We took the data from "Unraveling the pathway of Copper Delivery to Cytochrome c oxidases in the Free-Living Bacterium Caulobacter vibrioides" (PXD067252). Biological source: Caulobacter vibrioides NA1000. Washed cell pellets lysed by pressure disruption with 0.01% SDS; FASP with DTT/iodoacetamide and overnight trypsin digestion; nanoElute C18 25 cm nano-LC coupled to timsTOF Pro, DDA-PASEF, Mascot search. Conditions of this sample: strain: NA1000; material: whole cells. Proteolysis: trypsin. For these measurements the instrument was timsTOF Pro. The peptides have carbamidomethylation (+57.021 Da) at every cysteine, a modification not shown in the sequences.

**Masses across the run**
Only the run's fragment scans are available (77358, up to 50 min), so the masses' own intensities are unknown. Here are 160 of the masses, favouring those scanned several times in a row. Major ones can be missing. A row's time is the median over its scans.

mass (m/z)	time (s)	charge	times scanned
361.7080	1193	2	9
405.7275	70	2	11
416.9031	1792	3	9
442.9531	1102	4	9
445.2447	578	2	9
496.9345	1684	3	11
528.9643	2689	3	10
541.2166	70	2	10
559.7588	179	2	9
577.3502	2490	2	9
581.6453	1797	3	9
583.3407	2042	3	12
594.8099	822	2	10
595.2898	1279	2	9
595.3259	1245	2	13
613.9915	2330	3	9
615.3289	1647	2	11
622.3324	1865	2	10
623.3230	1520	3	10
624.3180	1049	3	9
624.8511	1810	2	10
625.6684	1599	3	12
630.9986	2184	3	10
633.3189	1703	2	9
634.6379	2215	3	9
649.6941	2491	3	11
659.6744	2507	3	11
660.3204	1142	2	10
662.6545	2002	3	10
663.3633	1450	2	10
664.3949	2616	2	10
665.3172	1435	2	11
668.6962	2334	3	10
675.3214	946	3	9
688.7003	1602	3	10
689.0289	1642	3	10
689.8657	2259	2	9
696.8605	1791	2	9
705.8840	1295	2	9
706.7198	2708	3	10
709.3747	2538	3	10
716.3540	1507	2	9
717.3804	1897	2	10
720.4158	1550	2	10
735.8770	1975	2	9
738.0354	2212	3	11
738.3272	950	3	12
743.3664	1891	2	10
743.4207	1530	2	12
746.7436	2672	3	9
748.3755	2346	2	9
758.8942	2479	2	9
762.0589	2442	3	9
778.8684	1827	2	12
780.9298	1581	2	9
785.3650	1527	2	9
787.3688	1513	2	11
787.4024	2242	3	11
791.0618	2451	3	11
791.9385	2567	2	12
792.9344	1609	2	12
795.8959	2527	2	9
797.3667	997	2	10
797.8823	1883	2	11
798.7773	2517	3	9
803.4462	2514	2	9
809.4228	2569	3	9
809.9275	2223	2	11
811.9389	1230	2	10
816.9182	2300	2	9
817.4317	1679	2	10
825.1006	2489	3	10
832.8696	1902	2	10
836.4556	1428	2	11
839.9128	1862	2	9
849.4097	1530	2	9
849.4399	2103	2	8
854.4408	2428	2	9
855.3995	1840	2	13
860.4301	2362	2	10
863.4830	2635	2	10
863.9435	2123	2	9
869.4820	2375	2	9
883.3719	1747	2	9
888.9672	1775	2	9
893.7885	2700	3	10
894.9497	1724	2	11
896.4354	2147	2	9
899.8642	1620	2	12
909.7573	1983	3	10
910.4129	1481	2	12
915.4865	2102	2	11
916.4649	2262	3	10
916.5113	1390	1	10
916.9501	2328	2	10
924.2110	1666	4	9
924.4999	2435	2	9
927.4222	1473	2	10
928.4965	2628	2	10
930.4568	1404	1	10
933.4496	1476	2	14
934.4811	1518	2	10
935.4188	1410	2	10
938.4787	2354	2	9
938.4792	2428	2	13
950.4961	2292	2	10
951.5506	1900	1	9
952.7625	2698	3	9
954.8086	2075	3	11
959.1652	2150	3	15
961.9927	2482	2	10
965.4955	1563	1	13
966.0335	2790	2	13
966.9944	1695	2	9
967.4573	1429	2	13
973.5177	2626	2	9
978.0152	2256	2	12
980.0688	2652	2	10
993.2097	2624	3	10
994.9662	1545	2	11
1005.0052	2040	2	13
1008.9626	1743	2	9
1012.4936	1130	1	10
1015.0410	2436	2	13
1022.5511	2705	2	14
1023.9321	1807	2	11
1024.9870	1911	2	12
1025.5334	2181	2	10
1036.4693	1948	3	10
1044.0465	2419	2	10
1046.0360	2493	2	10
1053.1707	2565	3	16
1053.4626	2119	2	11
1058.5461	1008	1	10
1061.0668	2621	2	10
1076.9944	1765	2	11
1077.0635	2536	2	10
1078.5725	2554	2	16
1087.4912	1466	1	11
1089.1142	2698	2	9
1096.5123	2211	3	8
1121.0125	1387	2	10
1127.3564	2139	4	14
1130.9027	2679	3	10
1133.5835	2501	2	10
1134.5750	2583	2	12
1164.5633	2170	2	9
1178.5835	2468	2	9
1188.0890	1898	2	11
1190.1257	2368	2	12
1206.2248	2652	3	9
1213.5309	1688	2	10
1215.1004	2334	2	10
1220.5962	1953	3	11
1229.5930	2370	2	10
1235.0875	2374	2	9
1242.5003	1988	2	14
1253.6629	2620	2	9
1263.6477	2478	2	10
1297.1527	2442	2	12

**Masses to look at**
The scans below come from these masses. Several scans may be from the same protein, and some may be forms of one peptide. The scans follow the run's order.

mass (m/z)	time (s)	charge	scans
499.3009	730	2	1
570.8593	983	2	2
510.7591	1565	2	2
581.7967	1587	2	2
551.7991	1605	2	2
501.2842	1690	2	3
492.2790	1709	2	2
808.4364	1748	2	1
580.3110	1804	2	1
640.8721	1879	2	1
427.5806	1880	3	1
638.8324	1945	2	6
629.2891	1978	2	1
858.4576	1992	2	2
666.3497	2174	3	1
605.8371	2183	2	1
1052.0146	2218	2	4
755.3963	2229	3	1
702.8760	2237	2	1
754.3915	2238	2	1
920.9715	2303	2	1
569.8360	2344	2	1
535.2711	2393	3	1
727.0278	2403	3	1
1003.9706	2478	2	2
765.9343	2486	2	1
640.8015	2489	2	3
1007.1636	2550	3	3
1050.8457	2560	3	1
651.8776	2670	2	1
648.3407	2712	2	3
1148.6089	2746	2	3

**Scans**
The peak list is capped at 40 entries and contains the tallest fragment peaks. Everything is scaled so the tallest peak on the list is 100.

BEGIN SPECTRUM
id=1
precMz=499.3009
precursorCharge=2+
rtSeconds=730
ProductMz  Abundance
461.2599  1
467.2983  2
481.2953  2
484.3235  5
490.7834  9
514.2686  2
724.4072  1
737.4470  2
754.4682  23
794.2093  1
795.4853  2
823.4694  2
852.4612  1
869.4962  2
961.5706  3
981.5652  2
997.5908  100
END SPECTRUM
Peptide matches:
  KDNRPLVR | 0.99
Ions assigned: {"y4": 484.3235, "y6": 754.4682, "y7": 869.4962, "b4": 514.2686, "b6": 724.4072, "b7": 823.4694, "y4-NH3": 467.2983, "y6-NH3": 737.4470, "y7-NH3": 852.4612, "a7": 795.4853, "precursor-NH3^2+": 490.7834, "precursor": 997.5908}

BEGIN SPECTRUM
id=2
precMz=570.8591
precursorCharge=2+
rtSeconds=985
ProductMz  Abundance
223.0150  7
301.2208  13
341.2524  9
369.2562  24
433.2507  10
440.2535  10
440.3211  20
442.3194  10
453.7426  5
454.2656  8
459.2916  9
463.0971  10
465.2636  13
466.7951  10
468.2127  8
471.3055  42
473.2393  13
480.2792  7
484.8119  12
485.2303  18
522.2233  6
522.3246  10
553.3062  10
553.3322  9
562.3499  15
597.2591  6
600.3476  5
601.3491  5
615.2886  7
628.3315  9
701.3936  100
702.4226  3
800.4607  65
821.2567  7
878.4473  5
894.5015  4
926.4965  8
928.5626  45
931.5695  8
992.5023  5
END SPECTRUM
Peptide matches:
  VLKVTEPAKR | 0.99
Ions assigned: {"y4": 471.3055, "y5": 600.3476, "y6": 701.3936, "y7": 800.4607, "y8": 928.5626, "b3": 341.2524, "b4": 440.3211, "precursor-NH3^2+": 562.3499}

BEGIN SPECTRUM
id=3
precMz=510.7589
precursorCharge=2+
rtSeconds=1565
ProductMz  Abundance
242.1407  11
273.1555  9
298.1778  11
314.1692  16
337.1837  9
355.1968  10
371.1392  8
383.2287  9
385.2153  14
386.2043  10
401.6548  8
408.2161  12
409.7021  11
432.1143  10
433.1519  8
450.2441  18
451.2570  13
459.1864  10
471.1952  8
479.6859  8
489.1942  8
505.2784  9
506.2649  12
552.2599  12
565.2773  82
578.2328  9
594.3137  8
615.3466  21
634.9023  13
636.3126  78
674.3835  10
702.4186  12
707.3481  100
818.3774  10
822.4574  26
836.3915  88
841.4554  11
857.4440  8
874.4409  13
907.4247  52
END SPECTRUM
Peptide matches:
  LAEAADAFGR | 0.99
Ions assigned: {"y4": 450.2441, "y5": 565.2773, "y6": 636.3126, "y7": 707.3481, "y8": 836.3915, "y9": 907.4247, "b3": 314.1692, "b4": 385.2153, "y8-H2O": 818.3774}

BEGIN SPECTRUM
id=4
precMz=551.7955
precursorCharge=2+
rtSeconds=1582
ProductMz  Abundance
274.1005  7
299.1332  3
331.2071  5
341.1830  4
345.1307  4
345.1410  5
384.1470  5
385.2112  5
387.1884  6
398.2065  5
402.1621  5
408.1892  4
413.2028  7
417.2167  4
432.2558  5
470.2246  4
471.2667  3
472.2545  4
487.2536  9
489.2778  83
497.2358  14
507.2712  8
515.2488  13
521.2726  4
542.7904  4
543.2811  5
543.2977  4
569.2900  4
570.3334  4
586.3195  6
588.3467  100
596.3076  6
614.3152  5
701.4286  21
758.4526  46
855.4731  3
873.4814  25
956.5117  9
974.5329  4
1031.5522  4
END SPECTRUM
Peptide matches:
  AGTDGLVGTVGR | 0.99
Ions assigned: {"y3": 331.2071, "y4": 432.2558, "y5": 489.2778, "y6": 588.3467, "y7": 701.4286, "y8": 758.4526, "y9": 873.4814, "y10": 974.5329, "y11": 1031.5522, "b4": 345.1410, "b5": 402.1621, "b6": 515.2488, "b7": 614.3152, "y5-H2O": 471.2667, "y5-NH3": 472.2545, "y6-H2O": 570.3334, "y9-H2O": 855.4731, "y10-H2O": 956.5117, "y11-H2O^2+": 507.2712, "b5-H2O": 384.1470, "b6-H2O": 497.2358, "b7-H2O": 596.3076, "a6": 487.2536, "a7": 586.3195, "precursor-H2O^2+": 542.7904, "precursor-NH3^2+": 543.2811, "internal DGLV": 385.2112, "internal TDGL": 387.1884}

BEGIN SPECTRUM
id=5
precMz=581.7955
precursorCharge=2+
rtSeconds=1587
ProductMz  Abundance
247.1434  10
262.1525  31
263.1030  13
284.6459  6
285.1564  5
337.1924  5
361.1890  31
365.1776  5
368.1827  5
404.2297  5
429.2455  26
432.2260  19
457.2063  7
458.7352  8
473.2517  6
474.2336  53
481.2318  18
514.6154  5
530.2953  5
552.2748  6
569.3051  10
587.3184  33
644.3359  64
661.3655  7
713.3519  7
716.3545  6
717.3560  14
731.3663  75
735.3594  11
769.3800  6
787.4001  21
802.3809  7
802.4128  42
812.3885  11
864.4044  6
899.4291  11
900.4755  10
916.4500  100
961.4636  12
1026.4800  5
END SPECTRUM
Peptide matches:
  FVNASGLPDSR | 0.99
Ions assigned: {"y2": 262.1525, "y4": 474.2336, "y5": 587.3184, "y6": 644.3359, "y7": 731.3663, "y8": 802.4128, "y9": 916.4500, "y9^2+": 458.7352, "b2": 247.1434, "b3": 361.1890, "b4": 432.2260, "y4-NH3": 457.2063, "y5-H2O": 569.3051, "y5-H2O^2+": 285.1564, "y7-H2O": 713.3519, "y9-NH3": 899.4291, "b8-NH3": 769.3800, "a4": 404.2297}

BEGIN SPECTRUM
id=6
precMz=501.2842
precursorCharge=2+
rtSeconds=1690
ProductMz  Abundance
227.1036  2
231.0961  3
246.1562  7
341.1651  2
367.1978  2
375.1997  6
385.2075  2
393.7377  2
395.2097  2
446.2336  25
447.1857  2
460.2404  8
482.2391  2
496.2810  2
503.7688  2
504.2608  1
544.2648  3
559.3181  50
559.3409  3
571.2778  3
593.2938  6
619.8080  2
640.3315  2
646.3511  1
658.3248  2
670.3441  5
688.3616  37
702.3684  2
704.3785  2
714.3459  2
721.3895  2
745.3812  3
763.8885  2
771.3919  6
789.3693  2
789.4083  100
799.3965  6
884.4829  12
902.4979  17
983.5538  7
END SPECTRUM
Peptide matches:
  VLTELAEAR | 0.99
Ions assigned: {"y2": 246.1562, "y3": 375.1997, "y4": 446.2336, "y5": 559.3181, "y6": 688.3616, "y7": 789.4083, "y7^2+": 395.2097, "y8": 902.4979, "y6-H2O": 670.3441, "y7-H2O": 771.3919, "y8-H2O": 884.4829, "internal TE": 231.0961, "internal LAEA": 385.2075}

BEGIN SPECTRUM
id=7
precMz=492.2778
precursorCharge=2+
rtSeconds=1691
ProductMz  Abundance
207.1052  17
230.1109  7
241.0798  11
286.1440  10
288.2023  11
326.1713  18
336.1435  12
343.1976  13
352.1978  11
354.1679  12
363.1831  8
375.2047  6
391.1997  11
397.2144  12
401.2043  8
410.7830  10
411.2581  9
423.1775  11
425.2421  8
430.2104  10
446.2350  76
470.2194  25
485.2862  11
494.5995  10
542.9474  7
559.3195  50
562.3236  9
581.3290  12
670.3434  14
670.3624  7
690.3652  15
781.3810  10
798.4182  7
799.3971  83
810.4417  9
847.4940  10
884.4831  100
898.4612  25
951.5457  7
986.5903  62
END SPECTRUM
Relative to scan 6, the neutral mass is about 18.01 Da lighter. Shared peaks include scan 6's y3, y4 and y5. Shifted by that mass: that scan's y6 to 670.3434, y8 to 884.4831.
Peptide matches:
  VLTE[-18.0106]LAEAR | 0.75
  VLT[-18.0106]ELAEAR | 0.10
Positional isomers that this scan does not fully resolve.
Ions assigned under the best match: {"y3": 375.2047, "y4": 446.2350, "y5": 559.3195, "y6": 670.3434, "y8": 884.4831, "b4": 425.2421, "internal LTE[-18.0106]": 326.1713}

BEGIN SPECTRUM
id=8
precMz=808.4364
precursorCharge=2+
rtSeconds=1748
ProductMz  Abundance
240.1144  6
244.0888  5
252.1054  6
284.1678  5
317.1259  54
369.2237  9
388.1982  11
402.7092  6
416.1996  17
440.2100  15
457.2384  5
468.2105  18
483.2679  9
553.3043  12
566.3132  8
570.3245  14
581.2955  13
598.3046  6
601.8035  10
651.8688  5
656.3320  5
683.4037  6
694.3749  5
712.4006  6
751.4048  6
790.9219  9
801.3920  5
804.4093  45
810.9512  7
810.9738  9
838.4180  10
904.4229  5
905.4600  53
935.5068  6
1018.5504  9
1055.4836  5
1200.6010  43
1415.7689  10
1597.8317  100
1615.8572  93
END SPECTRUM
Peptide matches:
  QADGLLLTPSHNPPR | 0.90
Ions assigned: {"y3": 369.2237, "y4": 483.2679, "y7": 804.4093, "y7^2+": 402.7092, "y8": 905.4600, "y9": 1018.5504, "y10^2+": 566.3132, "b5-NH3": 468.2105, "b6-NH3": 581.2955, "b7-NH3": 694.3749, "precursor": 1615.8572}

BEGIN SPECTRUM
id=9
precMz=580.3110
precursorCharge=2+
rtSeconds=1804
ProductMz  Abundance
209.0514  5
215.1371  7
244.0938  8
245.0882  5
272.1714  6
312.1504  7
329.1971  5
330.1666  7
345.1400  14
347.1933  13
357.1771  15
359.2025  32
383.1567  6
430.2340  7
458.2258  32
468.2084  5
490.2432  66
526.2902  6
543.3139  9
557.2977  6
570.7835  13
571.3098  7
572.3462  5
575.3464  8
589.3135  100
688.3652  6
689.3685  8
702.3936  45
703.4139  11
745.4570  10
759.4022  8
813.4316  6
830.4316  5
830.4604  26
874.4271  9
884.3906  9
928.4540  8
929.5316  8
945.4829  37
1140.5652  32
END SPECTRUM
Peptide matches:
  LTDQIVMSPR | 0.99
Ions assigned: {"y2": 272.1714, "y3": 359.2025, "y4": 490.2432, "y5": 589.3135, "y6": 702.3936, "y7": 830.4604, "y8": 945.4829, "b2": 215.1371, "b3": 330.1666, "b4": 458.2258, "b5": 571.3098, "y7-NH3": 813.4316, "y8-NH3": 928.4540, "a5": 543.3139, "internal DQ": 244.0938, "internal TDQ": 345.1400, "internal DQI": 357.1771}

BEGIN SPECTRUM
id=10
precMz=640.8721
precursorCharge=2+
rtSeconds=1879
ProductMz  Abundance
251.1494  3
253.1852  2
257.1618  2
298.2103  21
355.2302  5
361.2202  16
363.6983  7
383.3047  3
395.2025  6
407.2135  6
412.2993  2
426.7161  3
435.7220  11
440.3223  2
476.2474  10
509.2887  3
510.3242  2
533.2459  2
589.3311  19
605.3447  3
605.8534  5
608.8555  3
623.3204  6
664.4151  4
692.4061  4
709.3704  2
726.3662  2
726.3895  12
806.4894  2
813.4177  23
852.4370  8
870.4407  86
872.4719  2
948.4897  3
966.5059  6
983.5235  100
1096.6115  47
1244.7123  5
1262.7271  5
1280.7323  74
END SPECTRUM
Peptide matches:
  ALIIGSHIDSVR | 0.99
Ions assigned: {"y3": 361.2202, "y4": 476.2474, "y5": 589.3311, "y6": 726.3895, "y6^2+": 363.6983, "y7": 813.4177, "y7^2+": 407.2135, "y8": 870.4407, "y8^2+": 435.7220, "y9": 983.5235, "y10": 1096.6115, "y11^2+": 605.3447, "b3": 298.2103, "b7": 692.4061, "y2-NH3": 257.1618, "y6-NH3": 709.3704, "y8-H2O": 852.4370, "y8-H2O^2+": 426.7161, "y9-NH3": 966.5059, "a7": 664.4151, "precursor": 1280.7323, "internal HI": 251.1494, "internal IGSH": 395.2025}

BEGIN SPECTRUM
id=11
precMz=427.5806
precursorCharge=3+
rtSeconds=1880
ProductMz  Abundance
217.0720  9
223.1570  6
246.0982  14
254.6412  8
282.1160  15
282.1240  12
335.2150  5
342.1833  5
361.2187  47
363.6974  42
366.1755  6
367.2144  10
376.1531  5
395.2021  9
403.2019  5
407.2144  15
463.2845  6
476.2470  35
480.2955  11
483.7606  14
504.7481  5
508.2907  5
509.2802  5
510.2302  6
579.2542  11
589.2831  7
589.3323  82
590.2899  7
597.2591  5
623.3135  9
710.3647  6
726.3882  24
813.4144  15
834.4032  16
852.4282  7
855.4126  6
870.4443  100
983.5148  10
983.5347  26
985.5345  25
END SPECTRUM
The same neutral mass as scan 10, in a different charge state and at about the same time. The peaks in common include scan 10's y4, y5, y6, y6^2+, y7, y7^2+, y8 and y9.
Peptide matches:
  ALIIGSHIDSVR | 0.99
Ions assigned: {"y3": 361.2187, "y4": 476.2470, "y5": 589.3323, "y6": 726.3882, "y6^2+": 363.6974, "y7": 813.4144, "y7^2+": 407.2144, "y8": 870.4443, "y9": 983.5347, "y8-H2O": 852.4282, "y9-NH3^2+": 483.7606, "internal HID": 366.1755, "internal IGSH": 395.2021}

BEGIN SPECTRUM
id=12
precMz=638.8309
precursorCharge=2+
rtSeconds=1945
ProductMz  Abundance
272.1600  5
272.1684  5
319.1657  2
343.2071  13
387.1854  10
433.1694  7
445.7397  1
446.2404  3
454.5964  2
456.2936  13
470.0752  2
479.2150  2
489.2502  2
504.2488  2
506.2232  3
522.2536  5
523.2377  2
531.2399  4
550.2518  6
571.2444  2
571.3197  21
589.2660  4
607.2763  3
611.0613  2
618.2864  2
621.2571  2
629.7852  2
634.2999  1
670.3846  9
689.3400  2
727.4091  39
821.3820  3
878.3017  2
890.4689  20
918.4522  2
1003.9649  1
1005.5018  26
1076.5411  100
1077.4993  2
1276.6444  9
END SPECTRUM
Peptide matches:
  TVADYGVDIAPR | 0.99
Ions assigned: {"y2": 272.1684, "y3": 343.2071, "y4": 456.2936, "y5": 571.3197, "y6": 670.3846, "y7": 727.4091, "y8": 890.4689, "y8^2+": 445.7397, "y10": 1076.5411, "b3": 272.1600, "b4": 387.1854, "b5": 550.2518, "b6": 607.2763, "b8": 821.3820, "b10": 1005.5018, "b6-H2O": 589.2660, "a5": 522.2536, "precursor": 1276.6444}

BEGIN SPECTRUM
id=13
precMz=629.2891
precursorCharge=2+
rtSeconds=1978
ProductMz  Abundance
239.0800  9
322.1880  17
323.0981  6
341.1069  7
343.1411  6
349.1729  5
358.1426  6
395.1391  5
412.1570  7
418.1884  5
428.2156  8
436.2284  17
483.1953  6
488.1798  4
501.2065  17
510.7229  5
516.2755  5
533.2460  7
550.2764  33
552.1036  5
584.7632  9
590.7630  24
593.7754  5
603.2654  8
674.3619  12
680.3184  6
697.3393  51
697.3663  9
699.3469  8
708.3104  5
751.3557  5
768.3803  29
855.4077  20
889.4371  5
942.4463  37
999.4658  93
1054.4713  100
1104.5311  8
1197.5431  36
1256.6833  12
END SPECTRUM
Peptide matches: not identified

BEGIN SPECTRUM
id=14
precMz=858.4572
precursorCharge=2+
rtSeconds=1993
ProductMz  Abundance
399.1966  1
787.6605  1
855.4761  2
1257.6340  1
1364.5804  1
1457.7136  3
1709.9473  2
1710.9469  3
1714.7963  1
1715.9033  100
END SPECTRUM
Peptide matches:
  IGLRPGESMTVDEAIK | 0.60
Ions assigned: {"precursor": 1715.9033}

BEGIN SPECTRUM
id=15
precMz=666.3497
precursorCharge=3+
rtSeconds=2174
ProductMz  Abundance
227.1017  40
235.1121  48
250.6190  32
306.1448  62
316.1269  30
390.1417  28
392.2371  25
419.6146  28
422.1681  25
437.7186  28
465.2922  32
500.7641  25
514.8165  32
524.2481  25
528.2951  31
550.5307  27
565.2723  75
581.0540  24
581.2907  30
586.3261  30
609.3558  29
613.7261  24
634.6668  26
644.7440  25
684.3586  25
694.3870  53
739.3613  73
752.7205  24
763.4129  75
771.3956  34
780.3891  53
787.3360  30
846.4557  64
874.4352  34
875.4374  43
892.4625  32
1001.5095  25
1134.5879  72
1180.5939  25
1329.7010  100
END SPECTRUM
Peptide matches:
  YAAIVIDANSGEVLYDKR | 0.60
Ions assigned: {"y5": 694.3870, "y10": 1180.5939, "y15^2+": 846.4557, "b3": 306.1448}

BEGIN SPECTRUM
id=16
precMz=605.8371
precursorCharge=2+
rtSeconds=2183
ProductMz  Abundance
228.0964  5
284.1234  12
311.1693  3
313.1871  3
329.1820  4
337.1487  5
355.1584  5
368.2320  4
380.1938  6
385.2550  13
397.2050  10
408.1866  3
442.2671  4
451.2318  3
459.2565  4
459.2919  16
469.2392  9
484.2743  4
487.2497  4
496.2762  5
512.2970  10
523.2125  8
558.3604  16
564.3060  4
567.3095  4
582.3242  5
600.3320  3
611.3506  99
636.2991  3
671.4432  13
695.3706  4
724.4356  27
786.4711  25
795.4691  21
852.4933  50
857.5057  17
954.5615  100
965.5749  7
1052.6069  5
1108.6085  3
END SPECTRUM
Peptide matches:
  ASSLGALPEPLR | 0.90
Ions assigned: {"y3": 385.2550, "y5": 611.3506, "y6": 724.4356, "y7": 795.4691, "y8": 852.4933, "y9": 965.5749, "y10": 1052.6069, "b6": 487.2497, "b7": 600.3320, "y3-NH3": 368.2320, "b3-H2O": 228.0964, "b6-H2O": 469.2392, "b7-H2O": 582.3242, "a6": 459.2565, "internal SLGA": 329.1820}
Further peaks fit a co-eluting peptide: EGAPADLVAQLK [z=2] - b4 355.1584, y4 459.2919, y5 558.3604, y6 671.4432, y7 786.4711, y8 857.5057, y9 954.5615

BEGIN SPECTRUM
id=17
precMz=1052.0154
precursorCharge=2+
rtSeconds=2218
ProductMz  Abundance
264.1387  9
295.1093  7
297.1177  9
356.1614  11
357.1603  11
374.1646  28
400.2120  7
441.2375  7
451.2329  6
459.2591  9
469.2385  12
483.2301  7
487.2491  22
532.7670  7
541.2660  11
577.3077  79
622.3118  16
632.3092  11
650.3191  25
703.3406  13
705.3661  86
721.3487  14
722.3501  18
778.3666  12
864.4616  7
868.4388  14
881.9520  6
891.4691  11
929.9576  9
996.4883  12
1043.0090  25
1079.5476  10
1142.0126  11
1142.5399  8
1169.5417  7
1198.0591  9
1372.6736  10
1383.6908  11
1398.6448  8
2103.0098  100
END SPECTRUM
Peptide matches:
  SASQLYAGLTDQYGAPAYAR | 0.99
Ions assigned: {"y5": 577.3077, "y7": 705.3661, "y8": 868.4388, "y9": 996.4883, "b4": 374.1646, "b5": 487.2491, "b6": 650.3191, "b7": 721.3487, "b8": 778.3666, "b9": 891.4691, "b13": 1398.6448, "b4-H2O": 356.1614, "b5-H2O": 469.2385, "b6-H2O": 632.3092, "b7-H2O": 703.3406, "precursor-H2O^2+": 1043.0090, "precursor": 2103.0098}

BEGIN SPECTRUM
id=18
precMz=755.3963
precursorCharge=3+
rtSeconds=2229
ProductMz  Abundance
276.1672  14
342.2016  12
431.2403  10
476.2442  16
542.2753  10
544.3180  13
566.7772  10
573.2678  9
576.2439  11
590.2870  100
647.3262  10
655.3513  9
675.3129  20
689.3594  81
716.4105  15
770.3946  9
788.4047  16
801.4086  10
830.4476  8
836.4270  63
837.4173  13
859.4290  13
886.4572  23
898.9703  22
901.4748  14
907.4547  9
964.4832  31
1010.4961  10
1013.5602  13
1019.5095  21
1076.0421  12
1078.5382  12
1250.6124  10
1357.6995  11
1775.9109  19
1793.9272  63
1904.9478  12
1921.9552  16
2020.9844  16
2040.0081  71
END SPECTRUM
Peptide matches:
  LLDEPPHVLATGGGAFVNAETR | 0.99
Ions assigned: {"y2": 276.1672, "y4": 476.2442, "y5": 590.2870, "y6": 689.3594, "y7": 836.4270, "y8": 907.4547, "y9": 964.4832, "y11": 1078.5382, "y13": 1250.6124, "y18": 1793.9272, "y20^2+": 1019.5095, "y21^2+": 1076.0421, "b3": 342.2016, "b8": 901.4748, "b14": 1357.6995, "b16^2+": 788.4047, "y5-NH3": 573.2678, "y18-H2O": 1775.9109, "y19-H2O": 1904.9478, "y20-NH3": 2020.9844, "y20-H2O^2+": 1010.4961, "b18-NH3^2+": 886.4572, "internal PPHV": 431.2403}

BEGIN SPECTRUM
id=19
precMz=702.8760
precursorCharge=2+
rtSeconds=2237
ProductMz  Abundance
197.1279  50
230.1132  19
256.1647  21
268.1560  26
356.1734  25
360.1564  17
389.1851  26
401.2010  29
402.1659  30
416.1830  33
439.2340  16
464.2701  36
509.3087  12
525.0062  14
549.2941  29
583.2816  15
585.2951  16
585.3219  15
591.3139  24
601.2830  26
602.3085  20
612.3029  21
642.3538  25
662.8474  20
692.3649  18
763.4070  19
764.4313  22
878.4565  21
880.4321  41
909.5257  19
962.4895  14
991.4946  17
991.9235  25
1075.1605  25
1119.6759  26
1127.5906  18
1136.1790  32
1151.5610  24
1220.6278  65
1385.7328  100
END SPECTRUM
Peptide matches:
  AIAGTLDATALEMK | 0.99
Ions assigned: {"y5": 591.3139, "y6": 692.3649, "y7": 763.4070, "y9": 991.4946, "y12": 1220.6278, "b3": 256.1647, "b7": 642.3538, "b12": 1127.5906, "y3-H2O": 389.1851, "y12-NH3^2+": 602.3085, "b6-H2O": 509.3087, "internal AGT": 230.1132, "internal TLDA": 401.2010}

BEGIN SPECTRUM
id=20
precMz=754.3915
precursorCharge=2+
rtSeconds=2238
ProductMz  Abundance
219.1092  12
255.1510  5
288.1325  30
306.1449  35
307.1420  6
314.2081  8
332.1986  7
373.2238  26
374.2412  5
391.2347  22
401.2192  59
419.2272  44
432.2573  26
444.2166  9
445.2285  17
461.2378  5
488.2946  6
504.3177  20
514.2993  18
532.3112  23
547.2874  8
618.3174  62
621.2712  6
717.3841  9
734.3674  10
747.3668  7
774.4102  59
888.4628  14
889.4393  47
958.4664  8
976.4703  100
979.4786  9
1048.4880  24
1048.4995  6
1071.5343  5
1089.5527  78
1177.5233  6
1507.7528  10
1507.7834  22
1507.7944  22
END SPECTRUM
Peptide matches:
  FASIISDGVADGSIR | 0.99
Ions assigned: {"y4": 432.2573, "y5": 547.2874, "y6": 618.3174, "y7": 717.3841, "y8": 774.4102, "y9": 889.4393, "y9^2+": 445.2285, "y10": 976.4703, "y11": 1089.5527, "b2": 219.1092, "b3": 306.1449, "b4": 419.2272, "b5": 532.3112, "b7": 734.3674, "y10-H2O": 958.4664, "y11-H2O": 1071.5343, "b3-H2O": 288.1325, "b4-H2O": 401.2192, "b5-H2O": 514.2993, "a4": 391.2347, "a5": 504.3177, "precursor": 1507.7834, "internal SII": 314.2081}

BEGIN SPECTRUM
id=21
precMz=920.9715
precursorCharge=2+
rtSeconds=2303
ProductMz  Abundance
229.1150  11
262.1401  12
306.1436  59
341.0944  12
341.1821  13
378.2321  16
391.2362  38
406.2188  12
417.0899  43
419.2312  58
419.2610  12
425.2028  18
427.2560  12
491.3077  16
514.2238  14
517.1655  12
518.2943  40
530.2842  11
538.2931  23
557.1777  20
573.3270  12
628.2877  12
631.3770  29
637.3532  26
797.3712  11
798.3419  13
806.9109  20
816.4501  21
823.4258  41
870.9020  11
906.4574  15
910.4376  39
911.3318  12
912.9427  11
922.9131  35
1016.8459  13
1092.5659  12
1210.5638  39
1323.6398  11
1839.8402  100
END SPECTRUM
Peptide matches:
  YAAIVIDANSGEVLYDK | 0.99
Ions assigned: {"y2": 262.1401, "y3": 425.2028, "y4": 538.2931, "y5": 637.3532, "y7": 823.4258, "y8": 910.4376, "y11": 1210.5638, "y12": 1323.6398, "b3": 306.1436, "b4": 419.2312, "b5": 518.2943, "b6": 631.3770, "a4": 391.2362}

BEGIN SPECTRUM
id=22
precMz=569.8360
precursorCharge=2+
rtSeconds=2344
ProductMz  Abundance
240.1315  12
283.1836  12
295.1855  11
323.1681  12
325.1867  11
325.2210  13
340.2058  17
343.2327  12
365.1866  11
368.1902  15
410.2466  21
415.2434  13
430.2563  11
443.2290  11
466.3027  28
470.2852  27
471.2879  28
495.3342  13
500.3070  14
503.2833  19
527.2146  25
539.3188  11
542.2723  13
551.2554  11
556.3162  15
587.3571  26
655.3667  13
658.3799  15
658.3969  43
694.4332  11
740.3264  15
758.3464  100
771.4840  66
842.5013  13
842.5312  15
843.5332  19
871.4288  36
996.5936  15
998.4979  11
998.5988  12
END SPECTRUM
Peptide matches:
  AAGPALALMVPK | 0.99
Ions assigned: {"y3": 343.2327, "y5": 587.3571, "y6": 658.3969, "y7": 771.4840, "y8": 842.5312, "y9^2+": 470.2852, "y10": 996.5936, "b5": 368.1902, "y3-H2O": 325.2210, "internal PALAL": 466.3027}

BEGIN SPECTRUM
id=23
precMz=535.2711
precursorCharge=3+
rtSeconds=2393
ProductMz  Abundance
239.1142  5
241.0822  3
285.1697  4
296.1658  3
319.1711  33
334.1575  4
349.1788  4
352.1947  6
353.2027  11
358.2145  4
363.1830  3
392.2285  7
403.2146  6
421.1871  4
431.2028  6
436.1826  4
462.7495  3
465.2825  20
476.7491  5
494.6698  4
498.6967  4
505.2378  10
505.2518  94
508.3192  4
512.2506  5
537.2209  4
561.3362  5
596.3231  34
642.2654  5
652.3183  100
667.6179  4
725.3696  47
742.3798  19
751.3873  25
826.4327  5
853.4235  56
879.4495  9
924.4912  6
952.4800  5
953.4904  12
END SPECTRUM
Peptide matches:
  THLLMEQVFWSGR | 0.99
Ions assigned: {"y3": 319.1711, "y4": 505.2518, "y5": 652.3183, "y6": 751.3873, "y7": 879.4495, "b2": 239.1142, "b3": 352.1947, "b4": 465.2825, "b5": 596.3231, "b6": 725.3696, "b6^2+": 363.1830, "b7": 853.4235, "b8": 952.4800, "b8^2+": 476.7491, "a8": 924.4912, "internal FW": 334.1575, "internal LLM": 358.2145, "internal FWS": 421.1871}

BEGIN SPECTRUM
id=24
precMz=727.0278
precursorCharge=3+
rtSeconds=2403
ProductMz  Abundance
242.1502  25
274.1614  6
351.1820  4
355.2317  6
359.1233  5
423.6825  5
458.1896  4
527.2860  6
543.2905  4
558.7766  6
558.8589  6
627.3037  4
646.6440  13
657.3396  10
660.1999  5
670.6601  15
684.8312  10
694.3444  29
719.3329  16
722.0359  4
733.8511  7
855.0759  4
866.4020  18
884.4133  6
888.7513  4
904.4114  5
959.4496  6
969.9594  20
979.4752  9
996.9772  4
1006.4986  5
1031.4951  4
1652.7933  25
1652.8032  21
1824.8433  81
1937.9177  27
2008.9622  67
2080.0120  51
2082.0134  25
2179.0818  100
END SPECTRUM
Peptide matches:
  VAALGDWVNHHLFGSGDLDR | 0.99
Ions assigned: {"y7": 719.3329, "y8": 866.4020, "y9": 979.4752, "y10^2+": 558.7766, "y11^2+": 627.3037, "y13^2+": 733.8511, "y14": 1652.7933, "y15^2+": 884.4133, "y16": 1824.8433, "y17": 1937.9177, "y17^3+": 646.6440, "y18": 2008.9622, "y19": 2080.0120, "b3": 242.1502, "b4": 355.2317, "b6": 527.2860, "b12^2+": 657.3396, "y16-NH3^2+": 904.4114, "y19-H2O^2+": 1031.4951, "precursor": 2179.0818}

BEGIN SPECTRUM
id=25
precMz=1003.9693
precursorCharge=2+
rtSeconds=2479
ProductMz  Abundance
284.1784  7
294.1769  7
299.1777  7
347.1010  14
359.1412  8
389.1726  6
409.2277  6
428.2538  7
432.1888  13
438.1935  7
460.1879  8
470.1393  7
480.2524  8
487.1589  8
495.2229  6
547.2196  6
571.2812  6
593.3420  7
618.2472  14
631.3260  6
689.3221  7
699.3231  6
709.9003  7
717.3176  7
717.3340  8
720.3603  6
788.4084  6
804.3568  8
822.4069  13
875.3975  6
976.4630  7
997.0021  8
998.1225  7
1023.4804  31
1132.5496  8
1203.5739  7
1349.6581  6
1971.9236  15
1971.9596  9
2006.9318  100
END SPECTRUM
Peptide matches:
  CEGLSAVSAFYGGDIAAYR | 0.99
Ions assigned: {"y4": 480.2524, "y5": 593.3420, "y8": 822.4069, "y10": 1132.5496, "y11": 1203.5739, "b3": 347.1010, "b4": 460.1879, "b5": 547.2196, "b6": 618.2472, "b7": 717.3176, "b8": 804.3568, "b9": 875.3975, "b7-H2O": 699.3231, "a4": 432.1888, "precursor": 2006.9318}

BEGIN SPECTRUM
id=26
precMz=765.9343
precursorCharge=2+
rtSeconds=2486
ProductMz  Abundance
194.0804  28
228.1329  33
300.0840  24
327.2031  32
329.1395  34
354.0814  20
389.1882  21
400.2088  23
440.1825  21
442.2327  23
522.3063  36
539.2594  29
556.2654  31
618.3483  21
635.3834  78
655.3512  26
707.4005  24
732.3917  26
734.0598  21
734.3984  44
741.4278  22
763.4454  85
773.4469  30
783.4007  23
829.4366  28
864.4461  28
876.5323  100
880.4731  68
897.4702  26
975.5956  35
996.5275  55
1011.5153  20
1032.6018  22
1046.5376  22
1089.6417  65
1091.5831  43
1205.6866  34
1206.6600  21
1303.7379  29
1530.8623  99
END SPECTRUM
Peptide matches:
  VQVDGGVLQIYALR | 0.99
Ions assigned: {"y4": 522.3063, "y5": 635.3834, "y6": 763.4454, "y7": 876.5323, "y8": 975.5956, "y9": 1032.6018, "y10": 1089.6417, "y12": 1303.7379, "b2": 228.1329, "b3": 327.2031, "b4": 442.2327, "b6": 556.2654, "b7": 655.3512, "y13-H2O^2+": 707.4005, "precursor": 1530.8623}

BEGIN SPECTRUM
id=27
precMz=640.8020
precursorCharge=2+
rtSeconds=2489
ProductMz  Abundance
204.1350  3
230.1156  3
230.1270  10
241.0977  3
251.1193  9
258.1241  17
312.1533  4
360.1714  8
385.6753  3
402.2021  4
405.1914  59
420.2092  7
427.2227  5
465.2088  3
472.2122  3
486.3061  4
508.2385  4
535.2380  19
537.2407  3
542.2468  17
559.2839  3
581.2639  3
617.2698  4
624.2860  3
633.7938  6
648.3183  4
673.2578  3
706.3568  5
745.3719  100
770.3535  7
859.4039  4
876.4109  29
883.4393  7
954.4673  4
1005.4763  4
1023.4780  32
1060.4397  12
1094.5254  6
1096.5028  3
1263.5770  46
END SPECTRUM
Peptide matches:
  WAFMPLDTDGK | 0.99
Ions assigned: {"y2": 204.1350, "y4": 420.2092, "y5": 535.2380, "y6": 648.3183, "y7": 745.3719, "y8": 876.4109, "y9": 1023.4780, "y10": 1094.5254, "b2": 258.1241, "b3": 405.1914, "y4-H2O": 402.2021, "y9-H2O": 1005.4763, "a2": 230.1270, "internal PLDTD": 542.2468}

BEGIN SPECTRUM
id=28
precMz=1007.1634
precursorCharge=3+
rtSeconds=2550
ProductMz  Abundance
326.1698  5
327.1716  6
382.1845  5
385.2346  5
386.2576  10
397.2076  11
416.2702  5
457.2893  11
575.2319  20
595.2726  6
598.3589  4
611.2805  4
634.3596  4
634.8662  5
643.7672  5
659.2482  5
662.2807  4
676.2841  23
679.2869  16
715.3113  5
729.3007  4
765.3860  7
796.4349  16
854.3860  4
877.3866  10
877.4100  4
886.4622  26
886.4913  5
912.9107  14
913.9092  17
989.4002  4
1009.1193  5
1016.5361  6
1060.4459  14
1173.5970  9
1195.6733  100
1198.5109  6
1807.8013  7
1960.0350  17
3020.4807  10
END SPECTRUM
Peptide matches:
  TETDQTPDTAPEAAPEVAPIVSDDLAPLR | 0.90
Ions assigned: {"y8": 886.4622, "y11": 1195.6733, "y15^2+": 796.4349, "y19": 1960.0350, "b5": 575.2319, "b6": 676.2841, "b9": 989.4002, "b10": 1060.4459, "b6-NH3": 659.2482, "b18-NH3": 1807.8013, "internal PEV": 326.1698, "internal APEV": 397.2076, "internal PEAAPE": 595.2726}

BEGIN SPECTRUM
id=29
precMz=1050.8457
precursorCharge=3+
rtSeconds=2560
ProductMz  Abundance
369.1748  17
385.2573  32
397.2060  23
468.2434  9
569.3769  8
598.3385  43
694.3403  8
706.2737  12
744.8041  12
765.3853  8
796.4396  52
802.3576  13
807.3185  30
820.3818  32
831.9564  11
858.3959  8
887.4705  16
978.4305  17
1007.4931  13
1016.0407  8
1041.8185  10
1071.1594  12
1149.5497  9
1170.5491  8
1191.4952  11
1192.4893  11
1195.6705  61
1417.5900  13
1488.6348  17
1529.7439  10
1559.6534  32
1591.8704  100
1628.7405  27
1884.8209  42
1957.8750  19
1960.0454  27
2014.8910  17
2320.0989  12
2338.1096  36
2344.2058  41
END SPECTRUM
Compared with scan 28, this peptide measures about 131.05 Da heavier. The peaks in common include that scan's y11, y15^2+ and y19. Moved by the same mass: scan 28's b5 to 706.2737 (b6 here), b6 to 807.3185 (b7 here), b10 to 1191.4952 (b11 here).
Peptide matches:
  MTETDQTPDTAPEAAPEVAPIVSDDLAPLR | 0.90
Ions assigned: {"y3": 385.2573, "y5": 569.3769, "y11": 1195.6705, "y11^2+": 598.3385, "y15": 1591.8704, "y15^2+": 796.4396, "y16^2+": 831.9564, "y19": 1960.0454, "y20^2+": 1016.0407, "y23": 2344.2058, "b6": 706.2737, "b7": 807.3185, "b11": 1191.4952, "b13": 1417.5900, "b14": 1488.6348, "b15": 1559.6534, "b18": 1884.8209, "internal APEA": 369.1748, "internal APEV": 397.2060, "b11 isotope": 1192.4893}

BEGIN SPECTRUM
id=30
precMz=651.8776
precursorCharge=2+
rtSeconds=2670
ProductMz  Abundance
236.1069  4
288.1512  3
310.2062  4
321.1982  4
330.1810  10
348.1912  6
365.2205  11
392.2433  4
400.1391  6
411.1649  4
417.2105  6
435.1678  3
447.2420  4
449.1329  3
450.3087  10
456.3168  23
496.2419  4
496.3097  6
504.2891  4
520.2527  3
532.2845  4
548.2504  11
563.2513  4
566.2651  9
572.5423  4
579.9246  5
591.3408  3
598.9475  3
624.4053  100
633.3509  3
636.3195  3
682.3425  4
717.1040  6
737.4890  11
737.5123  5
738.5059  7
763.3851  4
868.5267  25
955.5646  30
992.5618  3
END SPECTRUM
Peptide matches:
  FSISMIPAPVLK | 0.90
Ions assigned: {"y4": 456.3168, "y6": 624.4053, "y7": 737.4890, "y8": 868.5267, "y9": 955.5646, "b3": 348.1912, "b5": 566.2651, "b3-H2O": 330.1810, "b4-H2O": 417.2105, "b5-H2O": 548.2504, "internal PAPV": 365.2205}

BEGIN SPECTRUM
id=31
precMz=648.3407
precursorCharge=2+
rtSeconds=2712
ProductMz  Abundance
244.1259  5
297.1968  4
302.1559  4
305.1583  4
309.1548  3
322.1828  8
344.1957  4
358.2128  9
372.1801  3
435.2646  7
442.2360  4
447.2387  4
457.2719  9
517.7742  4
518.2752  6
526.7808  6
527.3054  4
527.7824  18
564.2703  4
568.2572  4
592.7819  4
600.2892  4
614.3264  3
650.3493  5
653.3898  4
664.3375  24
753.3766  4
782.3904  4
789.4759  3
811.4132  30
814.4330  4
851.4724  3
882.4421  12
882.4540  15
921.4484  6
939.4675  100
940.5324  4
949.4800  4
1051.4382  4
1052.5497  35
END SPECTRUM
Peptide matches:
  GSVIGAFNDLFR | 0.99
Ions assigned: {"y2": 322.1828, "y3": 435.2646, "y5": 664.3375, "y6": 811.4132, "y7": 882.4421, "y8": 939.4675, "y9": 1052.5497, "y9^2+": 526.7808, "b3": 244.1259, "y2-NH3": 305.1583, "y8-H2O": 921.4484, "y9-H2O^2+": 517.7742, "y9-NH3^2+": 518.2752, "b7-H2O": 614.3264}

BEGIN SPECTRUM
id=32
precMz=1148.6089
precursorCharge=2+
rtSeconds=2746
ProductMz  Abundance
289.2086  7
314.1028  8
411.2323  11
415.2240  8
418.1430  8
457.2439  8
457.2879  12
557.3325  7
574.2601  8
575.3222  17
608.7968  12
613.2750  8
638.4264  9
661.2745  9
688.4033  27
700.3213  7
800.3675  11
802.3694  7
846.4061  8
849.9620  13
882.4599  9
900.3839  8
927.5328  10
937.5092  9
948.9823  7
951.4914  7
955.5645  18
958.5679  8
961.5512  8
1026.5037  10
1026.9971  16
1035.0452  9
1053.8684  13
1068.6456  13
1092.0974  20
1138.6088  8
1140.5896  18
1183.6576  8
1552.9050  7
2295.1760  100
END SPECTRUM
Peptide matches:
  EVDGGLQTVDVDLPAVITADLR | 0.90
Ions assigned: {"y5": 575.3222, "y6": 688.4033, "y9": 955.5645, "y10": 1068.6456, "y11": 1183.6576, "b8": 800.3675, "y4-NH3": 457.2439, "internal TVDV": 415.2240}

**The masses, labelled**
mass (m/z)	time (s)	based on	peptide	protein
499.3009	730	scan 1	KDNRPLVR	aroK
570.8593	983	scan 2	VLKVTEPAKR	Electron transfer flavoprotein subunit beta (A0A0H3C4K0)
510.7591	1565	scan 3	LAEAADAFGR	histidine kinase (A0A0H3CDR0)
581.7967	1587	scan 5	FVNASGLPDSR	crbA
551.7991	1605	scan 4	AGTDGLVGTVGR	N-carbamoyl-L-amino acid hydrolase (A0A0H3CAG9)
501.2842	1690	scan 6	VLTELAEAR	aroK
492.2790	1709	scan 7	VLTE[-18.0106]LAEAR (site uncertain)	aroK
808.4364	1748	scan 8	QADGLLLTPSHNPPR	Phosphoglucomutase (A0A0H3C2P3)
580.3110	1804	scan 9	LTDQIVMSPR	crbA
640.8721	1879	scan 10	ALIIGSHIDSVR	N-carbamoyl-L-amino acid hydrolase (A0A0H3CAG9)
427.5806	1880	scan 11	ALIIGSHIDSVR	N-carbamoyl-L-amino acid hydrolase (A0A0H3CAG9)
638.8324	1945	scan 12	TVADYGVDIAPR	Electron transfer flavoprotein subunit beta (A0A0H3C4K0)
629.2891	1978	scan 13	unknown	-
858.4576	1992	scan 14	IGLRPGESMTVDEAIK (uncertain)	crbA, if the peptide is right
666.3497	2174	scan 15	YAAIVIDANSGEVLYDKR (uncertain)	crbA, if the peptide is right
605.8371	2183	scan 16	ASSLGALPEPLR	TetR-family transcriptional regulator (A0A0H3CCR9)
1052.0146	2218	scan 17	SASQLYAGLTDQYGAPAYAR	Phosphoglucomutase (A0A0H3C2P3)
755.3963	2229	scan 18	LLDEPPHVLATGGGAFVNAETR	aroK
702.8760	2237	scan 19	AIAGTLDATALEMK	N-carbamoyl-L-amino acid hydrolase (A0A0H3CAG9)
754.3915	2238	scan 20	FASIISDGVADGSIR	TetR-family transcriptional regulator (A0A0H3CCR9)
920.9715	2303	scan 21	YAAIVIDANSGEVLYDK	crbA
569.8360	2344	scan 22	AAGPALALMVPK	DUF2987 domain-containing protein (A0A0H3C8T8)
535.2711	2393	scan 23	THLLMEQVFWSGR	TetR-family transcriptional regulator (A0A0H3CCR9)
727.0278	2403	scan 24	VAALGDWVNHHLFGSGDLDR	IclR family HTH transcriptional regulator (A0A0H3C8F4)
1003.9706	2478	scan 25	CEGLSAVSAFYGGDIAAYR	Carboxymethylenebutenolidase (A0A0H3C5K6)
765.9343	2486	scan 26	VQVDGGVLQIYALR	histidine kinase (A0A0H3CDR0)
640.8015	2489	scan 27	WAFMPLDTDGK	Phosphoglucomutase (A0A0H3C2P3)
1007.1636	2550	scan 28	TETDQTPDTAPEAAPEVAPIVSDDLAPLR	aroK
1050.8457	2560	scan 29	MTETDQTPDTAPEAAPEVAPIVSDDLAPLR	aroK
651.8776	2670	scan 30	FSISMIPAPVLK	DUF2987 domain-containing protein (A0A0H3C8T8)
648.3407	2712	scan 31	GSVIGAFNDLFR	TetR-family transcriptional regulator (A0A0H3CCR9)
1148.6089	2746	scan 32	EVDGGLQTVDVDLPAVITADLR	Electron transfer flavoprotein subunit beta (A0A0H3C4K0)

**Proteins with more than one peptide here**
- Scans 1, 6, 7, 18, 28 and 29: 5 peptides of Shikimate kinase (aroK, B8H331). These scans cover residues 1-30, 97-118, 144-151 and 158-166 of its 200 residues.
- Scans 2, 12 and 32: 3 peptides of Electron transfer flavoprotein subunit beta (CCNA_00764, A0A0H3C4K0). These scans cover residues 158-179, 203-214 and 217-226 of its 248 residues.
- Scans 3 and 26: 2 peptides of histidine kinase (CCNA_03027, A0A0H3CDR0). These scans cover residues 145-158 and 198-207 of its 445 residues.
- Scans 4, 10, 11 and 19: 3 peptides of N-carbamoyl-L-amino acid hydrolase (CCNA_02686, A0A0H3CAG9). These scans cover residues 78-89, 143-156 and 259-270 of its 427 residues.
- Scans 5, 9 and 21: 3 peptides of D-alanyl-D-alanine serine-type carboxypeptidase CrbA (crbA, A0A0H3C8K5). These scans cover residues 63-79, 110-119 and 186-196 of its 451 residues. Scans 14 and 15 may belong here too.
- Scans 8, 17 and 27: 3 peptides of Phosphoglucomutase (CCNA_00083, A0A0H3C2P3). These scans cover residues 136-150, 263-273 and 429-448 of its 546 residues.
- Scans 16, 20, 23 and 31: 4 peptides of TetR-family transcriptional regulator (CCNA_03296, A0A0H3CCR9). These scans cover residues 132-143, 166-178, 325-336 and 350-364 of its 411 residues.
- Scans 22 and 30: 2 peptides of DUF2987 domain-containing protein (CCNA_02338, A0A0H3C8T8). These scans cover residues 119-130 and 154-165 of its 225 residues.